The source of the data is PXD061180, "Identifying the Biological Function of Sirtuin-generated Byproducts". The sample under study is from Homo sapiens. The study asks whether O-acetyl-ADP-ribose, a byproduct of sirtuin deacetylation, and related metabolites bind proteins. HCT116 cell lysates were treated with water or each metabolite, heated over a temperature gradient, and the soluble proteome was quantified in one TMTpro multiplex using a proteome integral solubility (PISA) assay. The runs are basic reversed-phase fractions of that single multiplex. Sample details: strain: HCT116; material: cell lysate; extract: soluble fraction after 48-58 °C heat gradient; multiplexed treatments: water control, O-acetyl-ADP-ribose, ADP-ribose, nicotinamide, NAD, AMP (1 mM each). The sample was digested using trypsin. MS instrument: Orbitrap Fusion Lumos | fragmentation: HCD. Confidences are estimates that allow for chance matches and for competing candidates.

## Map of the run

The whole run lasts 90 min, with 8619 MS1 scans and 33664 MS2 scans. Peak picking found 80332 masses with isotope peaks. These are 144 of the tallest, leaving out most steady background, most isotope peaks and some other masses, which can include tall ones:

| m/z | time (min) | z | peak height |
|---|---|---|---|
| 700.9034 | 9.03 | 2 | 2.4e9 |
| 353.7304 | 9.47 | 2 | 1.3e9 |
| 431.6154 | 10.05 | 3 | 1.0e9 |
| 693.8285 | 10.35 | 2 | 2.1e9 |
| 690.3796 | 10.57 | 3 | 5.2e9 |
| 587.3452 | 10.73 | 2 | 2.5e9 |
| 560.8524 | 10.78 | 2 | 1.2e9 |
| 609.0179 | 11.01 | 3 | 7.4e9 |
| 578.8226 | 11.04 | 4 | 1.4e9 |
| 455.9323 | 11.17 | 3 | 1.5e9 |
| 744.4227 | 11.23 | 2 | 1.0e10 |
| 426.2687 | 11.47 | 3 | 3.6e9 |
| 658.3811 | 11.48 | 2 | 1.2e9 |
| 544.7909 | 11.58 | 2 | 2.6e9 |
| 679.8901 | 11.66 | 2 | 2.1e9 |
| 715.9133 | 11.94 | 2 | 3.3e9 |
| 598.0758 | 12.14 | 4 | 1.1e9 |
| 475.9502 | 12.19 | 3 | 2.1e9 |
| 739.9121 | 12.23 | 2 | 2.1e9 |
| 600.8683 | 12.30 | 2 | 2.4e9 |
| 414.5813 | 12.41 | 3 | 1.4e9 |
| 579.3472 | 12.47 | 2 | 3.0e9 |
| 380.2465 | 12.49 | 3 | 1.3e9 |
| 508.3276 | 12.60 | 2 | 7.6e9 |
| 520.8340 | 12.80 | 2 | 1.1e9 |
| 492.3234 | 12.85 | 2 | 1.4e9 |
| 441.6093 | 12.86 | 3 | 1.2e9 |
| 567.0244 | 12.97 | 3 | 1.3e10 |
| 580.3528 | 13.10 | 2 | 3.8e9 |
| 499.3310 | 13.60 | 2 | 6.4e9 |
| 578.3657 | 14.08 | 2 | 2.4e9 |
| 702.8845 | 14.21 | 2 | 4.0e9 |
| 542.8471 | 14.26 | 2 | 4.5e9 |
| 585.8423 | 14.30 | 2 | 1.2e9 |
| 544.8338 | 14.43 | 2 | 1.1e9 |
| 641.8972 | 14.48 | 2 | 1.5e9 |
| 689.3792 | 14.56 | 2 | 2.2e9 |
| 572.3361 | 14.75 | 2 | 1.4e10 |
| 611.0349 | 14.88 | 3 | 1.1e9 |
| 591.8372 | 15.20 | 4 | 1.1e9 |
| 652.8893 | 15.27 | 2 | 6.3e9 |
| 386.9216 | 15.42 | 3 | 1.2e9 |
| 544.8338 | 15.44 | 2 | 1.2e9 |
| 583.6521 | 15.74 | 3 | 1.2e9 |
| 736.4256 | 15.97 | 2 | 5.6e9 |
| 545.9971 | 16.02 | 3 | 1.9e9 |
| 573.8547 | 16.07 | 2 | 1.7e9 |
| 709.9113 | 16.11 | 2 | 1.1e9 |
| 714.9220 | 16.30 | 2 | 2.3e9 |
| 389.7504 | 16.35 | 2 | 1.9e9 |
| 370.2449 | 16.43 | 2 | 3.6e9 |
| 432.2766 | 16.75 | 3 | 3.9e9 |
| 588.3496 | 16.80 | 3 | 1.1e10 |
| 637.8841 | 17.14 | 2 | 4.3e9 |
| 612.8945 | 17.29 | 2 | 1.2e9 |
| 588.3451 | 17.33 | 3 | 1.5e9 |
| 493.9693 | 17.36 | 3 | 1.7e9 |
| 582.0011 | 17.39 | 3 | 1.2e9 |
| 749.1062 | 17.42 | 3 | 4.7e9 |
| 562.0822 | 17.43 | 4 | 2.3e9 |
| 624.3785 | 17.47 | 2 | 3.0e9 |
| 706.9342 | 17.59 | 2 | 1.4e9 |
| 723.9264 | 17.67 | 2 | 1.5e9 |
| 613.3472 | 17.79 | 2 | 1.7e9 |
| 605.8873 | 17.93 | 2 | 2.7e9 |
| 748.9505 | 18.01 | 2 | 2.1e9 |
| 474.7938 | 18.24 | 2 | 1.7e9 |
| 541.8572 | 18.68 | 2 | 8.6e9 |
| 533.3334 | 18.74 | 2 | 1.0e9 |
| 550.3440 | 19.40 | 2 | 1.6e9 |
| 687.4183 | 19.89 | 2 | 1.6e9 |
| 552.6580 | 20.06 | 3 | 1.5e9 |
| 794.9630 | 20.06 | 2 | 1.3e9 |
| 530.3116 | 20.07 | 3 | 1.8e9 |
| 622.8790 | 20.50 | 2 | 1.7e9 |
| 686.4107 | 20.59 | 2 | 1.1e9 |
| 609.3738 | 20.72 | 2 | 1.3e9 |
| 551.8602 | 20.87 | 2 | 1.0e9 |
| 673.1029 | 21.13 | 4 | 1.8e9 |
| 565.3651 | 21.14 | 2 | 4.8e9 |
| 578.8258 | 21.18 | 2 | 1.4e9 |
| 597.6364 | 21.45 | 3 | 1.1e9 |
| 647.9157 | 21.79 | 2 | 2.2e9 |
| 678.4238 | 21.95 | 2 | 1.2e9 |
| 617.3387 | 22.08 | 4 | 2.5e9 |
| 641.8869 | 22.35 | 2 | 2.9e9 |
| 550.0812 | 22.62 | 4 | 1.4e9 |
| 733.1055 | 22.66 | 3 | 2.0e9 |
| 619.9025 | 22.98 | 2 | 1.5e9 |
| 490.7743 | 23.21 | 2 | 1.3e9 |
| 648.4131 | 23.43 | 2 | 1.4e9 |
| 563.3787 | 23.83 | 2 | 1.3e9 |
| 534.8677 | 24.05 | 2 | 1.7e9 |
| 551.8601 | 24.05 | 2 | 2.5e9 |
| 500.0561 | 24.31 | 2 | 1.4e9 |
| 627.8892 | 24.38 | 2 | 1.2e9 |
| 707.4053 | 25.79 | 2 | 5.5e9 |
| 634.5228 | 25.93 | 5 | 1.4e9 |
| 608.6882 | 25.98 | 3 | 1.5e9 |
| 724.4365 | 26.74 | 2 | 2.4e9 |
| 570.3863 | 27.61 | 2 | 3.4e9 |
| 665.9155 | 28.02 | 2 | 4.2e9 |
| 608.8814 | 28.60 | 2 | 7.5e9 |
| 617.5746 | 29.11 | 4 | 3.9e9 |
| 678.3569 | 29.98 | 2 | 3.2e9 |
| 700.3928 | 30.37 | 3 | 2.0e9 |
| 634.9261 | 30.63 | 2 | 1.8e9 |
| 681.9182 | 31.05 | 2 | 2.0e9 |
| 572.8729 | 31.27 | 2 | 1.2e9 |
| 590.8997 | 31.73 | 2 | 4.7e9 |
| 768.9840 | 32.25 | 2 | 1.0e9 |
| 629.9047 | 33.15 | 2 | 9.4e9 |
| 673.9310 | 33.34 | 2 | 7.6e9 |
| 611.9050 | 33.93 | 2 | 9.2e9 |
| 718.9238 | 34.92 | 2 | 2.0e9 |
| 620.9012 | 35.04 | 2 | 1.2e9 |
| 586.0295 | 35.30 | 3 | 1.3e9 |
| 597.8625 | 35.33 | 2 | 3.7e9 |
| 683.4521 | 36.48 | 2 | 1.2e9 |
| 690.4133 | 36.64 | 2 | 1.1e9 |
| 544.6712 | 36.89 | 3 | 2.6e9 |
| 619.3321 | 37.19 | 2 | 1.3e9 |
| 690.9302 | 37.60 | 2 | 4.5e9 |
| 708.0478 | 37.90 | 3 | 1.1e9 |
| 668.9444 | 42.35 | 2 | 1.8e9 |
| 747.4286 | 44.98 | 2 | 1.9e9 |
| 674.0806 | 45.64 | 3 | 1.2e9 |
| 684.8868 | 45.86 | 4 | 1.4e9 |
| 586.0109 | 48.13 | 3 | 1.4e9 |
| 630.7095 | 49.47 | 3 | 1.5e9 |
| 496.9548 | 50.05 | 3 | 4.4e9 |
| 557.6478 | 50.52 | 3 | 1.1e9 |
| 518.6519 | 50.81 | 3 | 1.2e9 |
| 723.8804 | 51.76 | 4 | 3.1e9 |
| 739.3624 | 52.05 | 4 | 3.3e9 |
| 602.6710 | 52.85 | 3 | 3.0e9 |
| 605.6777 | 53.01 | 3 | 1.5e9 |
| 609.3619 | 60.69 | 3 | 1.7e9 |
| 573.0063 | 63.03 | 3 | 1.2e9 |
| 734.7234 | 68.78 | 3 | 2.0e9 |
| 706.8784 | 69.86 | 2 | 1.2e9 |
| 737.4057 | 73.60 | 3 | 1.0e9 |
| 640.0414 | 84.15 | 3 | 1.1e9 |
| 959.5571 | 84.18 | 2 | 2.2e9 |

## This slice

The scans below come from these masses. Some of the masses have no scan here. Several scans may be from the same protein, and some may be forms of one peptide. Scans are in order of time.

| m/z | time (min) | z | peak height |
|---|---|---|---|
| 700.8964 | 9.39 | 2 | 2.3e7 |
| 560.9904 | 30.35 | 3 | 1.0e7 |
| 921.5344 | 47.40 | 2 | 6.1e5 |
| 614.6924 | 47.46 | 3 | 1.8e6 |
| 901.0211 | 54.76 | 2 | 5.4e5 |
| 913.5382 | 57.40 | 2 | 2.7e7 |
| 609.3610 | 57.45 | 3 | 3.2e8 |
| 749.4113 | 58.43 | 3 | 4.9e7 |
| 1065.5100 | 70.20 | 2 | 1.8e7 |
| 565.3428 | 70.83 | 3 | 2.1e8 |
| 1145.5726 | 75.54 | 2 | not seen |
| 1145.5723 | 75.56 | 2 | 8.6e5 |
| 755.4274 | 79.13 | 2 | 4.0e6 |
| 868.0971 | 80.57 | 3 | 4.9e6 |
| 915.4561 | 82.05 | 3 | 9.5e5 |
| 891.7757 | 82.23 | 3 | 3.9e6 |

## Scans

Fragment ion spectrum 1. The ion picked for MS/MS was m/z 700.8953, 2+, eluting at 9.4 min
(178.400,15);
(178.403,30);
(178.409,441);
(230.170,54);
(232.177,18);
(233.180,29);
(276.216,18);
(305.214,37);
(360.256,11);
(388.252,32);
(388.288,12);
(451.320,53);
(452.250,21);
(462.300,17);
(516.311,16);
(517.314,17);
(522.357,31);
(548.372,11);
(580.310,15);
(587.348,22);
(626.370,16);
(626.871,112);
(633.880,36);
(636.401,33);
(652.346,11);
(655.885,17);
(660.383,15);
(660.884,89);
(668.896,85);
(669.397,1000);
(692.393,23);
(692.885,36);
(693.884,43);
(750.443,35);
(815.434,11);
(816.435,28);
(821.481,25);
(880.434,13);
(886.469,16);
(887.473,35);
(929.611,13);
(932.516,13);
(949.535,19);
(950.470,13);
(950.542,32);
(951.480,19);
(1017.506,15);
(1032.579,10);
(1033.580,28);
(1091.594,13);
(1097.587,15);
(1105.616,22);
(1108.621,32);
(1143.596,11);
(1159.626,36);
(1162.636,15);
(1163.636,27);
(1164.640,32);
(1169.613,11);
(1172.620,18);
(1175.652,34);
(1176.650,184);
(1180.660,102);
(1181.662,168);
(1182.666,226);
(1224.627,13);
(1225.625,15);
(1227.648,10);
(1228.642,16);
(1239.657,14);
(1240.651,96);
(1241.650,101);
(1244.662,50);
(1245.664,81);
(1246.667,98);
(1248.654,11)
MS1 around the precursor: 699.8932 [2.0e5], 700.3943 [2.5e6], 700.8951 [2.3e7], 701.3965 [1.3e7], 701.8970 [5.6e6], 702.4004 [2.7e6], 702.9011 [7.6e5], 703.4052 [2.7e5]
Possible peptides:
  [+304.2071]-M[+15.9949]QANNAK[+304.2071], probability 0.90
Annotated peaks: 451.320 = y1; 522.357 = y2; 636.401 = y3; 750.443 = y4; 821.481 = y5; 949.535 = y6; 452.250 = b1; 580.310 = b2; 950.470 = b6; 932.516 = y6-17; 516.311 = b2-64; 587.348 = b3-64; 815.434 = b5-64; 886.469 = b6-64; 668.896 = parent-64(2+); 305.214 = intact tag

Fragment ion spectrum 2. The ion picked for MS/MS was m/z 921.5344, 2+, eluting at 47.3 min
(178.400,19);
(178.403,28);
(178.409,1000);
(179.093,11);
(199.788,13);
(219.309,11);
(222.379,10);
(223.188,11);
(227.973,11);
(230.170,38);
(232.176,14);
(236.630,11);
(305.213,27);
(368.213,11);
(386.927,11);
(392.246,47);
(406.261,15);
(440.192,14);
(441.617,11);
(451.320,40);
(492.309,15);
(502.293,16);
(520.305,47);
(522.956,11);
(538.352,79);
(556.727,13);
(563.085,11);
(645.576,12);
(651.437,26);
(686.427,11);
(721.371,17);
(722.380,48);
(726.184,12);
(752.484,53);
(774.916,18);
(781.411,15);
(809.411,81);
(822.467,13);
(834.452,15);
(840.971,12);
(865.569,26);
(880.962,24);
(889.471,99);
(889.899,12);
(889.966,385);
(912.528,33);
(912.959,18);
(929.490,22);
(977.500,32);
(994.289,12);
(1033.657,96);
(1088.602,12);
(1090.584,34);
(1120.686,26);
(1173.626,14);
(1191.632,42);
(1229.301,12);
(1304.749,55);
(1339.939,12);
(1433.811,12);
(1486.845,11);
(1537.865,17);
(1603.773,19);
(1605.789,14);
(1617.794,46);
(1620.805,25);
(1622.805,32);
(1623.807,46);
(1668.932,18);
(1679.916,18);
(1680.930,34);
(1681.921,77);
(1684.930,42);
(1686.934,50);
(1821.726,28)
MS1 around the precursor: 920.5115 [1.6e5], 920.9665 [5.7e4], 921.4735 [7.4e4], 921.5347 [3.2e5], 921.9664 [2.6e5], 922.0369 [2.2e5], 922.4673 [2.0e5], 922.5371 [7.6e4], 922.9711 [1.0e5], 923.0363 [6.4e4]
Possible peptides:
  [+304.2071]-SQW[+15.9949]SPALTISK[+304.2071], probability 0.90
Annotated peaks: 451.320 = y1; 538.352 = y2; 651.437 = y3; 752.484 = y4; 865.569 = y5; 1033.657 = y7; 1120.686 = y8; 392.246 = b1; 520.305 = b2; 722.380 = b3; 809.411 = b4; 977.500 = b6; 1090.584 = b7; 1191.632 = b8; 1304.749 = y9-18; 502.293 = b2-18; 1173.626 = b8-18; 492.309 = a2; 912.528 = parent-18(2+); 305.213 = intact tag

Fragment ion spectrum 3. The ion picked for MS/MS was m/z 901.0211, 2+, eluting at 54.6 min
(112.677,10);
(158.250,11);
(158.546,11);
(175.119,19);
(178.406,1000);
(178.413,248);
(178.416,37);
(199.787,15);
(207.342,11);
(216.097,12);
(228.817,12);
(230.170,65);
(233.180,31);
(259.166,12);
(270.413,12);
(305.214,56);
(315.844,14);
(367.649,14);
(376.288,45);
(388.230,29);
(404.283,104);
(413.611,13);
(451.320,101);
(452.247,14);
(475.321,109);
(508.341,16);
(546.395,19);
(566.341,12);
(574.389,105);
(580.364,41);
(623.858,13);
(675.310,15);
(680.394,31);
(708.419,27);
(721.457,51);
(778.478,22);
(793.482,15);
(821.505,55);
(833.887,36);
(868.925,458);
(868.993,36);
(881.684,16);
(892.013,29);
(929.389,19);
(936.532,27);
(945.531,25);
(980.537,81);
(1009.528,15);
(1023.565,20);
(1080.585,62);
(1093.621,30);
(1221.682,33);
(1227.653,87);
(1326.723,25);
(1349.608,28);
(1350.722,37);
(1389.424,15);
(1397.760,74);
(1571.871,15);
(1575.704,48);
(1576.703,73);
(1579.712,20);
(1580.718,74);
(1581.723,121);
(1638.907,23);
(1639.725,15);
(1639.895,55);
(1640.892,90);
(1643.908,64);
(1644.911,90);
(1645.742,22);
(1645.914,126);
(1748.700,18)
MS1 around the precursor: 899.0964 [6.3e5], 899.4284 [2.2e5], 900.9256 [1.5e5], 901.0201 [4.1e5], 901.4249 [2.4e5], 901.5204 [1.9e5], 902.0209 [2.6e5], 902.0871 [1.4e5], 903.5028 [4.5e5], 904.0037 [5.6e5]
Possible peptides:
  [+304.2071]-VAVFGSDLQEK[+304.2071], probability 0.99
Annotated peaks: 451.320 = y1; 580.364 = y2; 708.419 = y3; 821.505 = y4; 936.532 = y5; 1023.565 = y6; 1080.585 = y7; 1227.653 = y8; 1326.723 = y9; 1397.760 = y10; 404.283 = b1; 475.321 = b2; 574.389 = b3; 721.457 = b4; 778.478 = b5; 980.537 = b7; 1093.621 = b8; 1221.682 = b9; 1350.722 = b10; 376.288 = a1; 546.395 = a3; 892.013 = parent-18(2+); 305.214 = intact tag

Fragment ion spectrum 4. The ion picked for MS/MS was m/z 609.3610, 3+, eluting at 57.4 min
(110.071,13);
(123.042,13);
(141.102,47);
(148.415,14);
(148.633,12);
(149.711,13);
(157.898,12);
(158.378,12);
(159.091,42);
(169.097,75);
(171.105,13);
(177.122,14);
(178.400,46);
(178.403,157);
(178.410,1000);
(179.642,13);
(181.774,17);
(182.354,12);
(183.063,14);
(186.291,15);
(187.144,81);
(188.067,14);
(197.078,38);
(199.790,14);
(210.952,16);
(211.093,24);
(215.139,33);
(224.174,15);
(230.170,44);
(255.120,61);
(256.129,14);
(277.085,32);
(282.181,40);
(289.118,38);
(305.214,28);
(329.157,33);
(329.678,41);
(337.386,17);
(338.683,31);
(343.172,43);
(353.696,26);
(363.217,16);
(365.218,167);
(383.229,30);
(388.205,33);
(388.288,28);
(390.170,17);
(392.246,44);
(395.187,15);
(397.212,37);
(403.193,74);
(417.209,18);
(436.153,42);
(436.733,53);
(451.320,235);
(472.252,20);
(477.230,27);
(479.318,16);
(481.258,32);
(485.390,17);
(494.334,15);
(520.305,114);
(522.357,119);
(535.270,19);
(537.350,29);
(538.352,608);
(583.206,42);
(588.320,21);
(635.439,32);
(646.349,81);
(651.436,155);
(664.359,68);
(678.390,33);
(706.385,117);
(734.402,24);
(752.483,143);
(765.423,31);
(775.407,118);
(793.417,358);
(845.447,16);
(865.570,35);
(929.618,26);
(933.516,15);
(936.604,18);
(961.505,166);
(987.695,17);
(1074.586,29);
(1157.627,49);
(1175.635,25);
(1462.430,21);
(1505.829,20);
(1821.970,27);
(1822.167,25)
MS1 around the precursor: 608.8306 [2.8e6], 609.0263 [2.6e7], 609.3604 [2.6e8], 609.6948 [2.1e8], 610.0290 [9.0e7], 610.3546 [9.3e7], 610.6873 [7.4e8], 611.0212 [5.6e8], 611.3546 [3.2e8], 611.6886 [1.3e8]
Compared with scan 2, the neutral mass is about 15.99 Da lighter. Recurring here: that scan's b1, b2, y1, y2, y3, y4 and y5. Moved by the same mass: that scan's b3 to 706.385, b4 to 793.417, b6 to 961.505, b7 to 1074.586, b8 to 1175.635.
Possible peptides:
  [+304.2071]-SQWSPALTISK[+304.2071], probability 0.99
Annotated peaks: 451.320 = y1; 538.352 = y2; 651.436 = y3; 752.483 = y4; 865.570 = y5; 936.604 = y6; 392.246 = b1; 520.305 = b2; 706.385 = b3; 793.417 = b4; 961.505 = b6; 1074.586 = b7; 1175.635 = b8; 775.407 = b4-18; 1157.627 = b8-18; 678.390 = a3; 765.423 = a4; 933.516 = a6; 256.129 = internal SPA; 282.181 = internal PAL; 383.229 = internal PALT; 159.091 = imm W; 305.214 = intact tag

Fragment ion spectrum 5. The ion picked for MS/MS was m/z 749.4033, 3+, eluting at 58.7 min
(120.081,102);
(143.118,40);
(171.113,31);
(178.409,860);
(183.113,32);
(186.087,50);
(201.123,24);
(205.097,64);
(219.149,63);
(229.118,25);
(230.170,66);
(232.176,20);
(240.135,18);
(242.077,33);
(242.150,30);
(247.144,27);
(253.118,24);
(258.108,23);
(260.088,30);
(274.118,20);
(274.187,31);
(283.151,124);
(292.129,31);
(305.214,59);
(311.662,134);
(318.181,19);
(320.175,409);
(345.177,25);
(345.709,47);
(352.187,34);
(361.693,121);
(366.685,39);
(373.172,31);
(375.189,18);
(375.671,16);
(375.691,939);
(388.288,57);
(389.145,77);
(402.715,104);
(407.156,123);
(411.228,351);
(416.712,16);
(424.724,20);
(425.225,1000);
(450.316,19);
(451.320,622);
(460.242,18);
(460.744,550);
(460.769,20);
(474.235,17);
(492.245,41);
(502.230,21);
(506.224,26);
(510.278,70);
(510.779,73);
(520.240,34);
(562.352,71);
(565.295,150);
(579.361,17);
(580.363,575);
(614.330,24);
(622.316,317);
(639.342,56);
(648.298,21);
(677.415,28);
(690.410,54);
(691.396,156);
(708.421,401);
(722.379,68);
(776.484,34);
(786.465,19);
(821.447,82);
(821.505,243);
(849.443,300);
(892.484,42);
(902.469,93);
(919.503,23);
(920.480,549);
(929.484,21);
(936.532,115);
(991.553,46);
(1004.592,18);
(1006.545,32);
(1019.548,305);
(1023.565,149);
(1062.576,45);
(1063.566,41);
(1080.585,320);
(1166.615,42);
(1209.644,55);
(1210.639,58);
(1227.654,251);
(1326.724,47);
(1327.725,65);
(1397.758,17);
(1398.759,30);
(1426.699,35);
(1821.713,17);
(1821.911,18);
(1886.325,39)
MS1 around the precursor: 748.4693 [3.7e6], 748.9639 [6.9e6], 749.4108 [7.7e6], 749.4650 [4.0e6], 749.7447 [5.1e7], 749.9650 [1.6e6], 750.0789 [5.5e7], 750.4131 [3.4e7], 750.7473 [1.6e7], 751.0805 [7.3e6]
Relative to scan 3, the neutral mass is about 445.16 Da heavier. Shared peaks include scan 3's y3, y4, y5, y6, y7, y8, y9 and y10. Moved by the same mass: scan 3's b1 to 849.443 (b5 here), b2 to 920.480 (b6 here), b3 to 1019.548 (b7 here), b4 to 1166.615 (b8 here).
Possible peptides:
  [+304.2071]-YD[-18.0106]GQVAVFGSDLQEK[+304.2071], probability 0.90
Annotated peaks: 451.320 = y1; 580.363 = y2; 708.421 = y3; 821.505 = y4; 936.532 = y5; 1023.565 = y6; 1080.585 = y7; 1227.654 = y8; 614.330 = y8(2+); 1326.724 = y9; 1397.758 = y10; 565.295 = b2; 622.316 = b3; 849.443 = b5; 920.480 = b6; 1019.548 = b7; 1166.615 = b8; 562.352 = y2-18; 690.410 = y3-18; 691.396 = y3-17; 345.709 = y3-18(2+); 919.503 = y5-17; 1006.545 = y6-17; 1062.576 = y7-18; 1063.566 = y7-17; 1209.644 = y8-18; 1210.639 = y8-17; 902.469 = b6-18; 821.447 = a5; 892.484 = a6; 991.553 = a7; 143.118 = internal VA-28; 171.113 = internal VA; 186.087 = internal GQ; 201.123 = internal DL-28; 205.097 = internal FG; 219.149 = internal VF-28; 229.118 = internal DL; 242.077 = internal GSD-18; 242.150 = internal LQ; 247.144 = internal VF; 258.108 = internal QE; 260.088 = internal GSD; 274.118 = internal FGS-18; 292.129 = internal FGS; 318.181 = internal AVF; 373.172 = internal GSDL; 407.156 = internal FGSD; 120.081 = imm F; 305.214 = intact tag; 1327.725 = y9 M+1

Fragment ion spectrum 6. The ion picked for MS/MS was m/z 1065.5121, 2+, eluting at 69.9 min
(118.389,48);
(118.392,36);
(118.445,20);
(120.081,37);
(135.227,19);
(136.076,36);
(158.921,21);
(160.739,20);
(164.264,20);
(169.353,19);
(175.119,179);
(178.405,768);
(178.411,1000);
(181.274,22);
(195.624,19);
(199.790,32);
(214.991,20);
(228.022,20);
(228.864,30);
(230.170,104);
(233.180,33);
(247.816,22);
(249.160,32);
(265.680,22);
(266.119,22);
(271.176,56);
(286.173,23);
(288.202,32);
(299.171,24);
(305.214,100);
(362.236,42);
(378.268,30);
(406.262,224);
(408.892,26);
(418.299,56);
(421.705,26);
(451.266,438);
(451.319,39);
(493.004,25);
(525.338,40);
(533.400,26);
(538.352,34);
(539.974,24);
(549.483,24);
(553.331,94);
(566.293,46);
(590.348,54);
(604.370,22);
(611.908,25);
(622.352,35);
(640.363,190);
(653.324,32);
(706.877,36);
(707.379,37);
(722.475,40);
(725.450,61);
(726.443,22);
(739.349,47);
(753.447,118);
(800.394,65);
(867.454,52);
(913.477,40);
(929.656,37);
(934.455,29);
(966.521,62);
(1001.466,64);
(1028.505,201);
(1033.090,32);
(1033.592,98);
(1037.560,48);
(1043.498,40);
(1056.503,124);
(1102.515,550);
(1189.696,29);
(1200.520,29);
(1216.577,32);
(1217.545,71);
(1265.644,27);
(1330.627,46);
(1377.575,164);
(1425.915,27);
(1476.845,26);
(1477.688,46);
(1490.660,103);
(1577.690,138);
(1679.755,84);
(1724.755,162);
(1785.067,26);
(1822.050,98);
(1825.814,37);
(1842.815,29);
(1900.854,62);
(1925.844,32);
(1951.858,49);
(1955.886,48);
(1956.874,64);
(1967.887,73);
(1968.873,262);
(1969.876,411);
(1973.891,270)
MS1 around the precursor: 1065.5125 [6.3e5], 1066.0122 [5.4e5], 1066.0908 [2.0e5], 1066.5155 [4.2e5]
Possible peptides:
  [+304.2071]-TFSIC[+57.0215]DTSNFSDYIR, probability 0.99
Annotated peaks: 175.119 = y1; 288.202 = y2; 451.266 = y3; 566.293 = y4; 653.324 = y5; 800.394 = y6; 1001.466 = y8; 1102.515 = y9; 1217.545 = y10; 1377.575 = y11; 1490.660 = y12; 1577.690 = y13; 1724.755 = y14; 406.262 = b1; 553.331 = b2; 640.363 = b3; 753.447 = b4; 913.477 = b5; 1028.505 = b6; 1216.577 = b8; 1330.627 = b9; 1477.688 = b10; 1679.755 = b12; 1842.815 = b13; 1955.886 = b14; 271.176 = y2-17; 1200.520 = y10-17; 622.352 = b3-18; 378.268 = a1; 525.338 = a2; 725.450 = a4; 1056.503 = parent-18(2+); 120.081 = imm F; 136.076 = imm Y; 305.214 = intact tag; 1956.874 = b14 M+1

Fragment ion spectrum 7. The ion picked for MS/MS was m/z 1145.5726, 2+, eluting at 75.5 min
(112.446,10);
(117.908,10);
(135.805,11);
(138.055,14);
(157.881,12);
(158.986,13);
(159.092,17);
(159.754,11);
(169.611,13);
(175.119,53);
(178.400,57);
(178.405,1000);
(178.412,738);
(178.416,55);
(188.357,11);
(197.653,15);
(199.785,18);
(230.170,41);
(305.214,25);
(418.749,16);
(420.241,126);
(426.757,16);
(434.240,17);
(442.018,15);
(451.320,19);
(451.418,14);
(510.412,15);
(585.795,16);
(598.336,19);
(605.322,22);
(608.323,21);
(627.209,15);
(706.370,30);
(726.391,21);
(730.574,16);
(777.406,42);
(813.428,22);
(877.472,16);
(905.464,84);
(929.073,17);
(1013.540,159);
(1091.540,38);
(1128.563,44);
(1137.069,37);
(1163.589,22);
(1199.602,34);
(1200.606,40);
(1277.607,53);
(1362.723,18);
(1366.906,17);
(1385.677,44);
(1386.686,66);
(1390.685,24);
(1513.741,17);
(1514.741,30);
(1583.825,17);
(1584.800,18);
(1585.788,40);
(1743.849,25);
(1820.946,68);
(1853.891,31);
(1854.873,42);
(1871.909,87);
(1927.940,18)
Possible peptides:
  [+304.2071]-DQGTAQWADLSSQFYLR, probability 0.99
Annotated peaks: 175.119 = y1; 598.336 = y4; 726.391 = y5; 813.428 = y6; 1013.540 = y8; 1128.563 = y9; 1199.602 = y10; 1385.677 = y11; 1513.741 = y12; 420.241 = b1; 605.322 = b3; 706.370 = b4; 777.406 = b5; 905.464 = b6; 1091.540 = b7; 1277.607 = b9; 1390.685 = b10; 434.240 = y3-17; 1853.891 = y16-17; 877.472 = a6; 1137.069 = parent-17(2+); 159.092 = imm W; 305.214 = intact tag; 1200.606 = y10 M+1; 1386.686 = y11 M+1

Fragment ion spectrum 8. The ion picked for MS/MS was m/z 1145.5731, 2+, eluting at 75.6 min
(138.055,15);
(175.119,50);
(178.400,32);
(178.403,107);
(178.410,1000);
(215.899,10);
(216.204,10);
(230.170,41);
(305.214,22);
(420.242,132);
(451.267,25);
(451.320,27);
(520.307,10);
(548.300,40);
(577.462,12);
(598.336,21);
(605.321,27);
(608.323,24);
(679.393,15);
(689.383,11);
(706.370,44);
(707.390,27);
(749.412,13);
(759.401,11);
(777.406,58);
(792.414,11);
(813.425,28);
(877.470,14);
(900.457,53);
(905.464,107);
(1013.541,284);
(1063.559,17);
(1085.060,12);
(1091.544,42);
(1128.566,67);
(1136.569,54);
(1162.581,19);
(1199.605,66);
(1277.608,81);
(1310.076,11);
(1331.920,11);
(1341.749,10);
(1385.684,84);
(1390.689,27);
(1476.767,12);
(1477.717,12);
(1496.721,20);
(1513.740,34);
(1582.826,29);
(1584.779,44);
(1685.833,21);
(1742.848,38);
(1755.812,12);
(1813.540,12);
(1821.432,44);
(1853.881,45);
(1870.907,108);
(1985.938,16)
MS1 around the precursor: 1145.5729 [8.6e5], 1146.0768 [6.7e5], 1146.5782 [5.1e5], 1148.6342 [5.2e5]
Same precursor as scan 7 and at about the same time. Shared peaks include that scan's y1, y4, y6, y8, y9, y10, y11 and y12.
Possible peptides:
  [+304.2071]-DQGTAQWADLSSQFYLR, probability 0.99
Annotated peaks: 175.119 = y1; 451.267 = y3; 598.336 = y4; 813.425 = y6; 900.457 = y7; 1013.541 = y8; 1128.566 = y9; 1199.605 = y10; 1385.684 = y11; 1513.740 = y12; 1584.779 = y13; 1685.833 = y14; 1742.848 = y15; 1870.907 = y16; 420.242 = b1; 548.300 = b2; 605.321 = b3; 706.370 = b4; 777.406 = b5; 905.464 = b6; 1091.544 = b7; 1162.581 = b8; 1277.608 = b9; 1390.689 = b10; 1477.717 = b11; 1496.721 = y12-17; 1853.881 = y16-17; 759.401 = b5-18; 520.307 = a2; 749.412 = a5; 877.470 = a6; 1136.569 = parent-18(2+); 305.214 = intact tag

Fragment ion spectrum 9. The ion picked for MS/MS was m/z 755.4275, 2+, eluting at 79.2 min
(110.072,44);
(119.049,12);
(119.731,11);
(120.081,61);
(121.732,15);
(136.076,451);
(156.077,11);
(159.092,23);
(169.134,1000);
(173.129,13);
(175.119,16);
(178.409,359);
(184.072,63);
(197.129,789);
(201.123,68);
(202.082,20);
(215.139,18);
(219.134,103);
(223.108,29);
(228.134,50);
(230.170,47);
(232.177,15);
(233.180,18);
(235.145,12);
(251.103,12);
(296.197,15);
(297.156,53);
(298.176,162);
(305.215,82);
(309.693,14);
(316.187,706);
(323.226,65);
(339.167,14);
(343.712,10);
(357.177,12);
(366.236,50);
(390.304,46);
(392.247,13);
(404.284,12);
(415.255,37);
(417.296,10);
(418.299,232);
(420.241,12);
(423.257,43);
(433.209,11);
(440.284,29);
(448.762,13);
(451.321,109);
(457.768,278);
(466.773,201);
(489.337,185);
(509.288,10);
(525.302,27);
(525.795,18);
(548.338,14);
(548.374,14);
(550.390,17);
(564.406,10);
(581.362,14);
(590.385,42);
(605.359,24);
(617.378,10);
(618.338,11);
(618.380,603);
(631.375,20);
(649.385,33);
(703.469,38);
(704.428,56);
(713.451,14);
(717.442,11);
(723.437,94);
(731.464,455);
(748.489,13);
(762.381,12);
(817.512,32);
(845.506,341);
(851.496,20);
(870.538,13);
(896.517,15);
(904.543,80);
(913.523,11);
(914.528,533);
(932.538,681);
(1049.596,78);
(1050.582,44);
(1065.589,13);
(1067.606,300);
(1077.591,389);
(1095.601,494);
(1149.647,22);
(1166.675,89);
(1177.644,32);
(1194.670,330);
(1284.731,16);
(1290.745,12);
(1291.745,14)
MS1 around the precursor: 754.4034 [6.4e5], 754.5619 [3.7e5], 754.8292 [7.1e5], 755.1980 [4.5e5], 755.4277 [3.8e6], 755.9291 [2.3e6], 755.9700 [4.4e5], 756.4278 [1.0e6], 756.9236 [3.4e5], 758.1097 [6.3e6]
Possible peptides:
  [+304.2071]-LAELNSYVPVT, probability 0.99
Annotated peaks: 219.134 = y2; 316.187 = y3; 415.255 = y4; 418.299 = b1; 489.337 = b2; 618.380 = b3; 731.464 = b4; 845.506 = b5; 932.538 = b6; 1095.601 = b7; 1194.670 = b8; 201.123 = y2-18; 298.176 = y3-18; 713.451 = b4-18; 914.528 = b6-18; 1077.591 = b7-18; 1177.644 = b8-17; 390.304 = a1; 590.385 = a3; 703.469 = a4; 817.512 = a5; 904.543 = a6; 1067.606 = a7; 1166.675 = a8; 169.134 = internal VP-28; 184.072 = internal NS-18; 197.129 = internal VP; 202.082 = internal NS; 223.108 = internal SY-28; 228.134 = internal LN; 251.103 = internal SY; 296.197 = internal VPV; 339.167 = internal ELN-18; 357.177 = internal ELN; 136.076 = imm Y; 305.215 = intact tag

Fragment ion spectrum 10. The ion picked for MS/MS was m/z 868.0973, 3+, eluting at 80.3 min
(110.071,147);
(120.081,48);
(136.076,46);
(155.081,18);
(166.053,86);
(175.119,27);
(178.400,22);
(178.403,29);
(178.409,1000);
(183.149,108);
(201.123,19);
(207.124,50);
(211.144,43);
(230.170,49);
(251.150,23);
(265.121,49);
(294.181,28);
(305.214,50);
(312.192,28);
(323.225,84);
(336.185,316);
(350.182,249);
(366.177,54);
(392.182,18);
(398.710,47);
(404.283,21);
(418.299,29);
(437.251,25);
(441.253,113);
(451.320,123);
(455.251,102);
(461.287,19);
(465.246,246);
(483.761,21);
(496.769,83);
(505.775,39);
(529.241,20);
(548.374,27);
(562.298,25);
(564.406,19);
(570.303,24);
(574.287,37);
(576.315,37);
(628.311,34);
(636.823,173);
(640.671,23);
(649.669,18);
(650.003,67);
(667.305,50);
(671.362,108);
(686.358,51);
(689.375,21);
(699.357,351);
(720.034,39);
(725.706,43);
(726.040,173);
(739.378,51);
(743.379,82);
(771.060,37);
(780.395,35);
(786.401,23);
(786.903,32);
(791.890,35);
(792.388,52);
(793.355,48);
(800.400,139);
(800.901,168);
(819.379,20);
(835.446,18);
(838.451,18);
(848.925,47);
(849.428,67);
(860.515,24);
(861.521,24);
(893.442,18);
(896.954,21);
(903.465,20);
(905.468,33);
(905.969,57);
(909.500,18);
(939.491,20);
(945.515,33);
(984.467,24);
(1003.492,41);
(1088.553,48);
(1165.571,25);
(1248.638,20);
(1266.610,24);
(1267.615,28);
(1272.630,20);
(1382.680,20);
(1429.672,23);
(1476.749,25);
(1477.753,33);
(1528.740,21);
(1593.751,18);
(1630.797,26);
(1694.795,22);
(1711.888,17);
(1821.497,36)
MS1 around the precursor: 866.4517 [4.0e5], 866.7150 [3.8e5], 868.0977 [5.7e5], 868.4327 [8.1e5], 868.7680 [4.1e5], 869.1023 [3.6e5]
Possible peptides:
  [+304.2071]-C[+57.0215]PHPLTFDVNNPLHLDYVM[+15.9949], probability 0.99
Annotated peaks: 166.053 = y1; 265.121 = y2; 793.355 = y6; 1003.492 = y8; 465.246 = b1; 562.298 = b2; 699.357 = b3; 350.182 = b3(2+); 398.710 = b4(2+); 909.500 = b5; 455.251 = b5(2+); 505.775 = b6(2+); 1272.630 = b8; 636.823 = b8(2+); 686.358 = b9(2+); 743.379 = b10(2+); 800.400 = b11(2+); 848.925 = b12(2+); 905.468 = b13(2+); 201.123 = y2-64; 939.491 = y8-64; 1528.740 = y13-64; 496.769 = b6-18(2+); 570.303 = b7-18(2+); 791.890 = b11-17(2+); 896.954 = b13-17(2+); 437.251 = a1; 671.362 = a3; 294.181 = internal PLT-18; 312.192 = internal PLT; 366.177 = internal HLD; 392.182 = internal LDY; 461.287 = internal PLHL; 529.241 = internal HLDY; 574.287 = internal PLTFD; 576.315 = internal PLHLD; 739.378 = internal PLHLDY; 110.071 = imm H; 120.081 = imm F; 136.076 = imm Y; 305.214 = intact tag; 792.388 = b11-17(2+) M+1; 800.901 = b11(2+) M+1; 849.428 = b12(2+) M+1; 905.969 = b13(2+) M+1

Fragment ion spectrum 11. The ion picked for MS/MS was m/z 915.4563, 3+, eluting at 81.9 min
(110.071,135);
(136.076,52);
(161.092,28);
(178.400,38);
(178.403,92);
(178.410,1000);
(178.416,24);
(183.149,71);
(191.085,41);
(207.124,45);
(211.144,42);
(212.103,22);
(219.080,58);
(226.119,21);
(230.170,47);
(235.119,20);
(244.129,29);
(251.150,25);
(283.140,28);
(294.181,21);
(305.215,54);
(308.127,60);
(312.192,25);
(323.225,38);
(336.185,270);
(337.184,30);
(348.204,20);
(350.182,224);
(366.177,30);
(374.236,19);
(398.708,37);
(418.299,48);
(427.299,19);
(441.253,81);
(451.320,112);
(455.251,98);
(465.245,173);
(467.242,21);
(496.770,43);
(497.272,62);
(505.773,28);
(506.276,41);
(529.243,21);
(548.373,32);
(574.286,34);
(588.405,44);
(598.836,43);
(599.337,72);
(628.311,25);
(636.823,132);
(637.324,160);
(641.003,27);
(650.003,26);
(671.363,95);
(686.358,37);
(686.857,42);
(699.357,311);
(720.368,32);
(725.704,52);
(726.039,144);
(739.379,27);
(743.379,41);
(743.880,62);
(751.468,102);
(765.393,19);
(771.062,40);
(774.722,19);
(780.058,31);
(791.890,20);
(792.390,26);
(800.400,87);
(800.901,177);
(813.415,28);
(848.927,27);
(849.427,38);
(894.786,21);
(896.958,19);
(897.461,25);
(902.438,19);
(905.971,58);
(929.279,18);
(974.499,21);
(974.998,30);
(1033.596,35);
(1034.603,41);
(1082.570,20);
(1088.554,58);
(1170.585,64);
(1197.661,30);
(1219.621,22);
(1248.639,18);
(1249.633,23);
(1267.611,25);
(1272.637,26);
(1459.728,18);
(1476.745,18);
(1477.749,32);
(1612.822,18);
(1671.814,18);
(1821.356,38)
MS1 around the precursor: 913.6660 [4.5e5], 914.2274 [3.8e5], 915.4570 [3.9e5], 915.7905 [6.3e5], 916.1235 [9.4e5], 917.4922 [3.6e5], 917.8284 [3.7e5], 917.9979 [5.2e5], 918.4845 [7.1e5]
Relative to scan 10, this peptide measures about 142.08 Da heavier. Shared peaks include scan 10's b5(2+), b6(2+), b8, b8(2+), b9(2+), b10(2+), b11(2+) and b12(2+). Moved by the same mass: scan 10's y1 to 308.127 (y3 here).
Possible peptides:
  [+304.2071]-C[+57.0215]PHPLTFDVNNPLHLDYVM[+15.9949]AA, probability 0.99
Annotated peaks: 161.092 = y2; 308.127 = y3; 465.245 = b1; 699.357 = b3; 350.182 = b3(2+); 398.708 = b4(2+); 455.251 = b5(2+); 505.773 = b6(2+); 1272.637 = b8; 636.823 = b8(2+); 686.358 = b9(2+); 743.379 = b10(2+); 800.400 = b11(2+); 848.927 = b12(2+); 244.129 = y3-64; 496.770 = b6-18(2+); 791.890 = b11-17(2+); 896.958 = b13-17(2+); 671.363 = a3; 294.181 = internal PLT-18; 312.192 = internal PLT; 348.204 = internal HPL; 366.177 = internal HLD; 529.243 = internal HLDY; 574.286 = internal PLTFD; 739.379 = internal PLHLDY; 110.071 = imm H; 136.076 = imm Y; 305.215 = intact tag; 637.324 = b8(2+) M+1; 686.857 = b9(2+) M+1; 743.880 = b10(2+) M+1; 792.390 = b11-17(2+) M+1; 849.427 = b12(2+) M+1; 897.461 = b13-17(2+) M+1

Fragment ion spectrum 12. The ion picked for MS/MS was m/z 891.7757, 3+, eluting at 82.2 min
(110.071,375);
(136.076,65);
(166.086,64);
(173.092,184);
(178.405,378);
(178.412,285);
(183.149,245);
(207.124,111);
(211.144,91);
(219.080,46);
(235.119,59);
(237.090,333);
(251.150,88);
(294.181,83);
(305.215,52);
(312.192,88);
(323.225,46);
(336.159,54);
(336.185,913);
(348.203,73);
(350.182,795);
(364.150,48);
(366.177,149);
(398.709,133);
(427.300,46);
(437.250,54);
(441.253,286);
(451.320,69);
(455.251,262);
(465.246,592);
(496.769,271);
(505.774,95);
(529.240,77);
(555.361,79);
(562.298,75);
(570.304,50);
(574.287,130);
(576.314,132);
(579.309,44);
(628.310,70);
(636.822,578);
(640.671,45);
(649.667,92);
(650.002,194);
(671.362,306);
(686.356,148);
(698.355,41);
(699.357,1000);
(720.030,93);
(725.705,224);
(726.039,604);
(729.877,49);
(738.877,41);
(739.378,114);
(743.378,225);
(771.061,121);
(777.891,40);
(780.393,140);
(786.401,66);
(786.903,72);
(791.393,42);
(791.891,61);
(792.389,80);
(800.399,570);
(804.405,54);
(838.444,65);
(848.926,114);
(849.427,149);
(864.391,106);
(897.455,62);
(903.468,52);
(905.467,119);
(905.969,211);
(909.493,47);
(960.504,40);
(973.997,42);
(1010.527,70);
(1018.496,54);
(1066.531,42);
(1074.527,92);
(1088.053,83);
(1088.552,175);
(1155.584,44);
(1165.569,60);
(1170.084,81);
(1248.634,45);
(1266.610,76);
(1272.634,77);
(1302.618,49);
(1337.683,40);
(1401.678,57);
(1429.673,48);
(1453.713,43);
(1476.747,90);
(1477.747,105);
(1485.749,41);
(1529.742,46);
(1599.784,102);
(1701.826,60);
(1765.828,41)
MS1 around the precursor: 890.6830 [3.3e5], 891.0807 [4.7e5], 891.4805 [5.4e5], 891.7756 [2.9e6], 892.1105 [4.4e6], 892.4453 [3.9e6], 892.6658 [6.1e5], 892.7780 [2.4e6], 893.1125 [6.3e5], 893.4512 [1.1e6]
Relative to scan 10, this peptide measures about 71.04 Da heavier. The peaks in common include that scan's b6(2+), b8, b8(2+), b9(2+), b10(2+), b11(2+), b12(2+) and b13(2+). Shifted by that mass: scan 10's y1 to 237.090 (y2 here), y2 to 336.159 (y3 here), y6 to 864.391 (y7 here), y8 to 1074.527 (y9 here).
Possible peptides:
  [+304.2071]-C[+57.0215]PHPLTFDVNNPLHLDYVM[+15.9949]A, probability 0.99
Annotated peaks: 237.090 = y2; 336.159 = y3; 864.391 = y7; 1074.527 = y9; 1302.618 = y11; 1401.678 = y12; 465.246 = b1; 562.298 = b2; 699.357 = b3; 350.182 = b3(2+); 398.709 = b4(2+); 909.493 = b5; 455.251 = b5(2+); 505.774 = b6(2+); 579.309 = b7(2+); 1272.634 = b8; 636.822 = b8(2+); 686.356 = b9(2+); 1485.749 = b10; 743.378 = b10(2+); 1599.784 = b11; 800.399 = b11(2+); 848.926 = b12(2+); 905.467 = b13(2+); 973.997 = b14(2+); 1088.053 = b16(2+); 173.092 = y2-64; 219.080 = y2-18; 1010.527 = y9-64; 1337.683 = y12-64; 496.769 = b6-18(2+); 570.304 = b7-18(2+); 791.393 = b11-18(2+); 791.891 = b11-17(2+); 437.250 = a1; 671.362 = a3; 183.149 = internal PL-28; 207.124 = internal PH-28; 211.144 = internal PL; 235.119 = internal PH; 251.150 = internal LH; 294.181 = internal PLT-18; 312.192 = internal PLT; 348.203 = internal HPL; 364.150 = internal TFD; 366.177 = internal HLD; 529.240 = internal HLDY; 574.287 = internal PLTFD; 576.314 = internal PLHLD; 739.378 = internal PLHLDY; 110.071 = imm H; 136.076 = imm Y; 305.215 = intact tag; 792.389 = b11-17(2+) M+1; 849.427 = b12(2+) M+1; 905.969 = b13(2+) M+1; 1088.552 = b16(2+) M+1

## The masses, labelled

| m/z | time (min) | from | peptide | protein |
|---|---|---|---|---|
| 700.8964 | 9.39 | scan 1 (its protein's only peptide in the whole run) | [+304.2071]-M[+15.9949]QANNAK[+304.2071] | RPL29 (rests on one peptide) |
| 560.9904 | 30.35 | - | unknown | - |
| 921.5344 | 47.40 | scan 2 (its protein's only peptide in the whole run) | [+304.2071]-SQW[+15.9949]SPALTISK[+304.2071] | UBE2D2 (or a close relative) (rests on one peptide) |
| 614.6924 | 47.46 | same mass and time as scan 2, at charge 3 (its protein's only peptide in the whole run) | [+304.2071]-SQW[+15.9949]SPALTISK[+304.2071] | UBE2D2 (or a close relative) (rests on one peptide) |
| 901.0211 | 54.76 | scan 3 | [+304.2071]-VAVFGSDLQEK[+304.2071] | UBA1 |
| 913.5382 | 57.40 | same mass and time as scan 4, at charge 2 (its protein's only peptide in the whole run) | [+304.2071]-SQWSPALTISK[+304.2071] | UBE2D2 (or a close relative) (rests on one peptide) |
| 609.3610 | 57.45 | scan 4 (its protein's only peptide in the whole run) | [+304.2071]-SQWSPALTISK[+304.2071] | UBE2D2 (or a close relative) (rests on one peptide) |
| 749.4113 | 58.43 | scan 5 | [+304.2071]-YD[-18.0106]GQVAVFGSDLQEK[+304.2071] | UBA1 |
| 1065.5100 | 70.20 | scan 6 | [+304.2071]-TFSIC[+57.0215]DTSNFSDYIR | UBA1 |
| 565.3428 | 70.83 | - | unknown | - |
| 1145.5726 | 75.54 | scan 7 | [+304.2071]-DQGTAQWADLSSQFYLR | UBA1 |
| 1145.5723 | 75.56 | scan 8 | [+304.2071]-DQGTAQWADLSSQFYLR | UBA1 |
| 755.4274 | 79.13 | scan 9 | [+304.2071]-LAELNSYVPVT | UBA1 |
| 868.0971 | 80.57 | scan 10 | [+304.2071]-C[+57.0215]PHPLTFDVNNPLHLDYVM[+15.9949] | UBA1 |
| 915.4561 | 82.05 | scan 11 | [+304.2071]-C[+57.0215]PHPLTFDVNNPLHLDYVM[+15.9949]AA | UBA1 |
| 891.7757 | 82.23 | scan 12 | [+304.2071]-C[+57.0215]PHPLTFDVNNPLHLDYVM[+15.9949]A | UBA1 |

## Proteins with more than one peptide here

- Scans 3, 5, 6, 7, 8, 9, 10, 11 and 12: 8 peptides of Ubiquitin-like modifier-activating enzyme 1 (UBA1, P22314). These scans cover residues 103-119, 135-145, 274-288, 451-465 and 748-768 of its 1058 residues.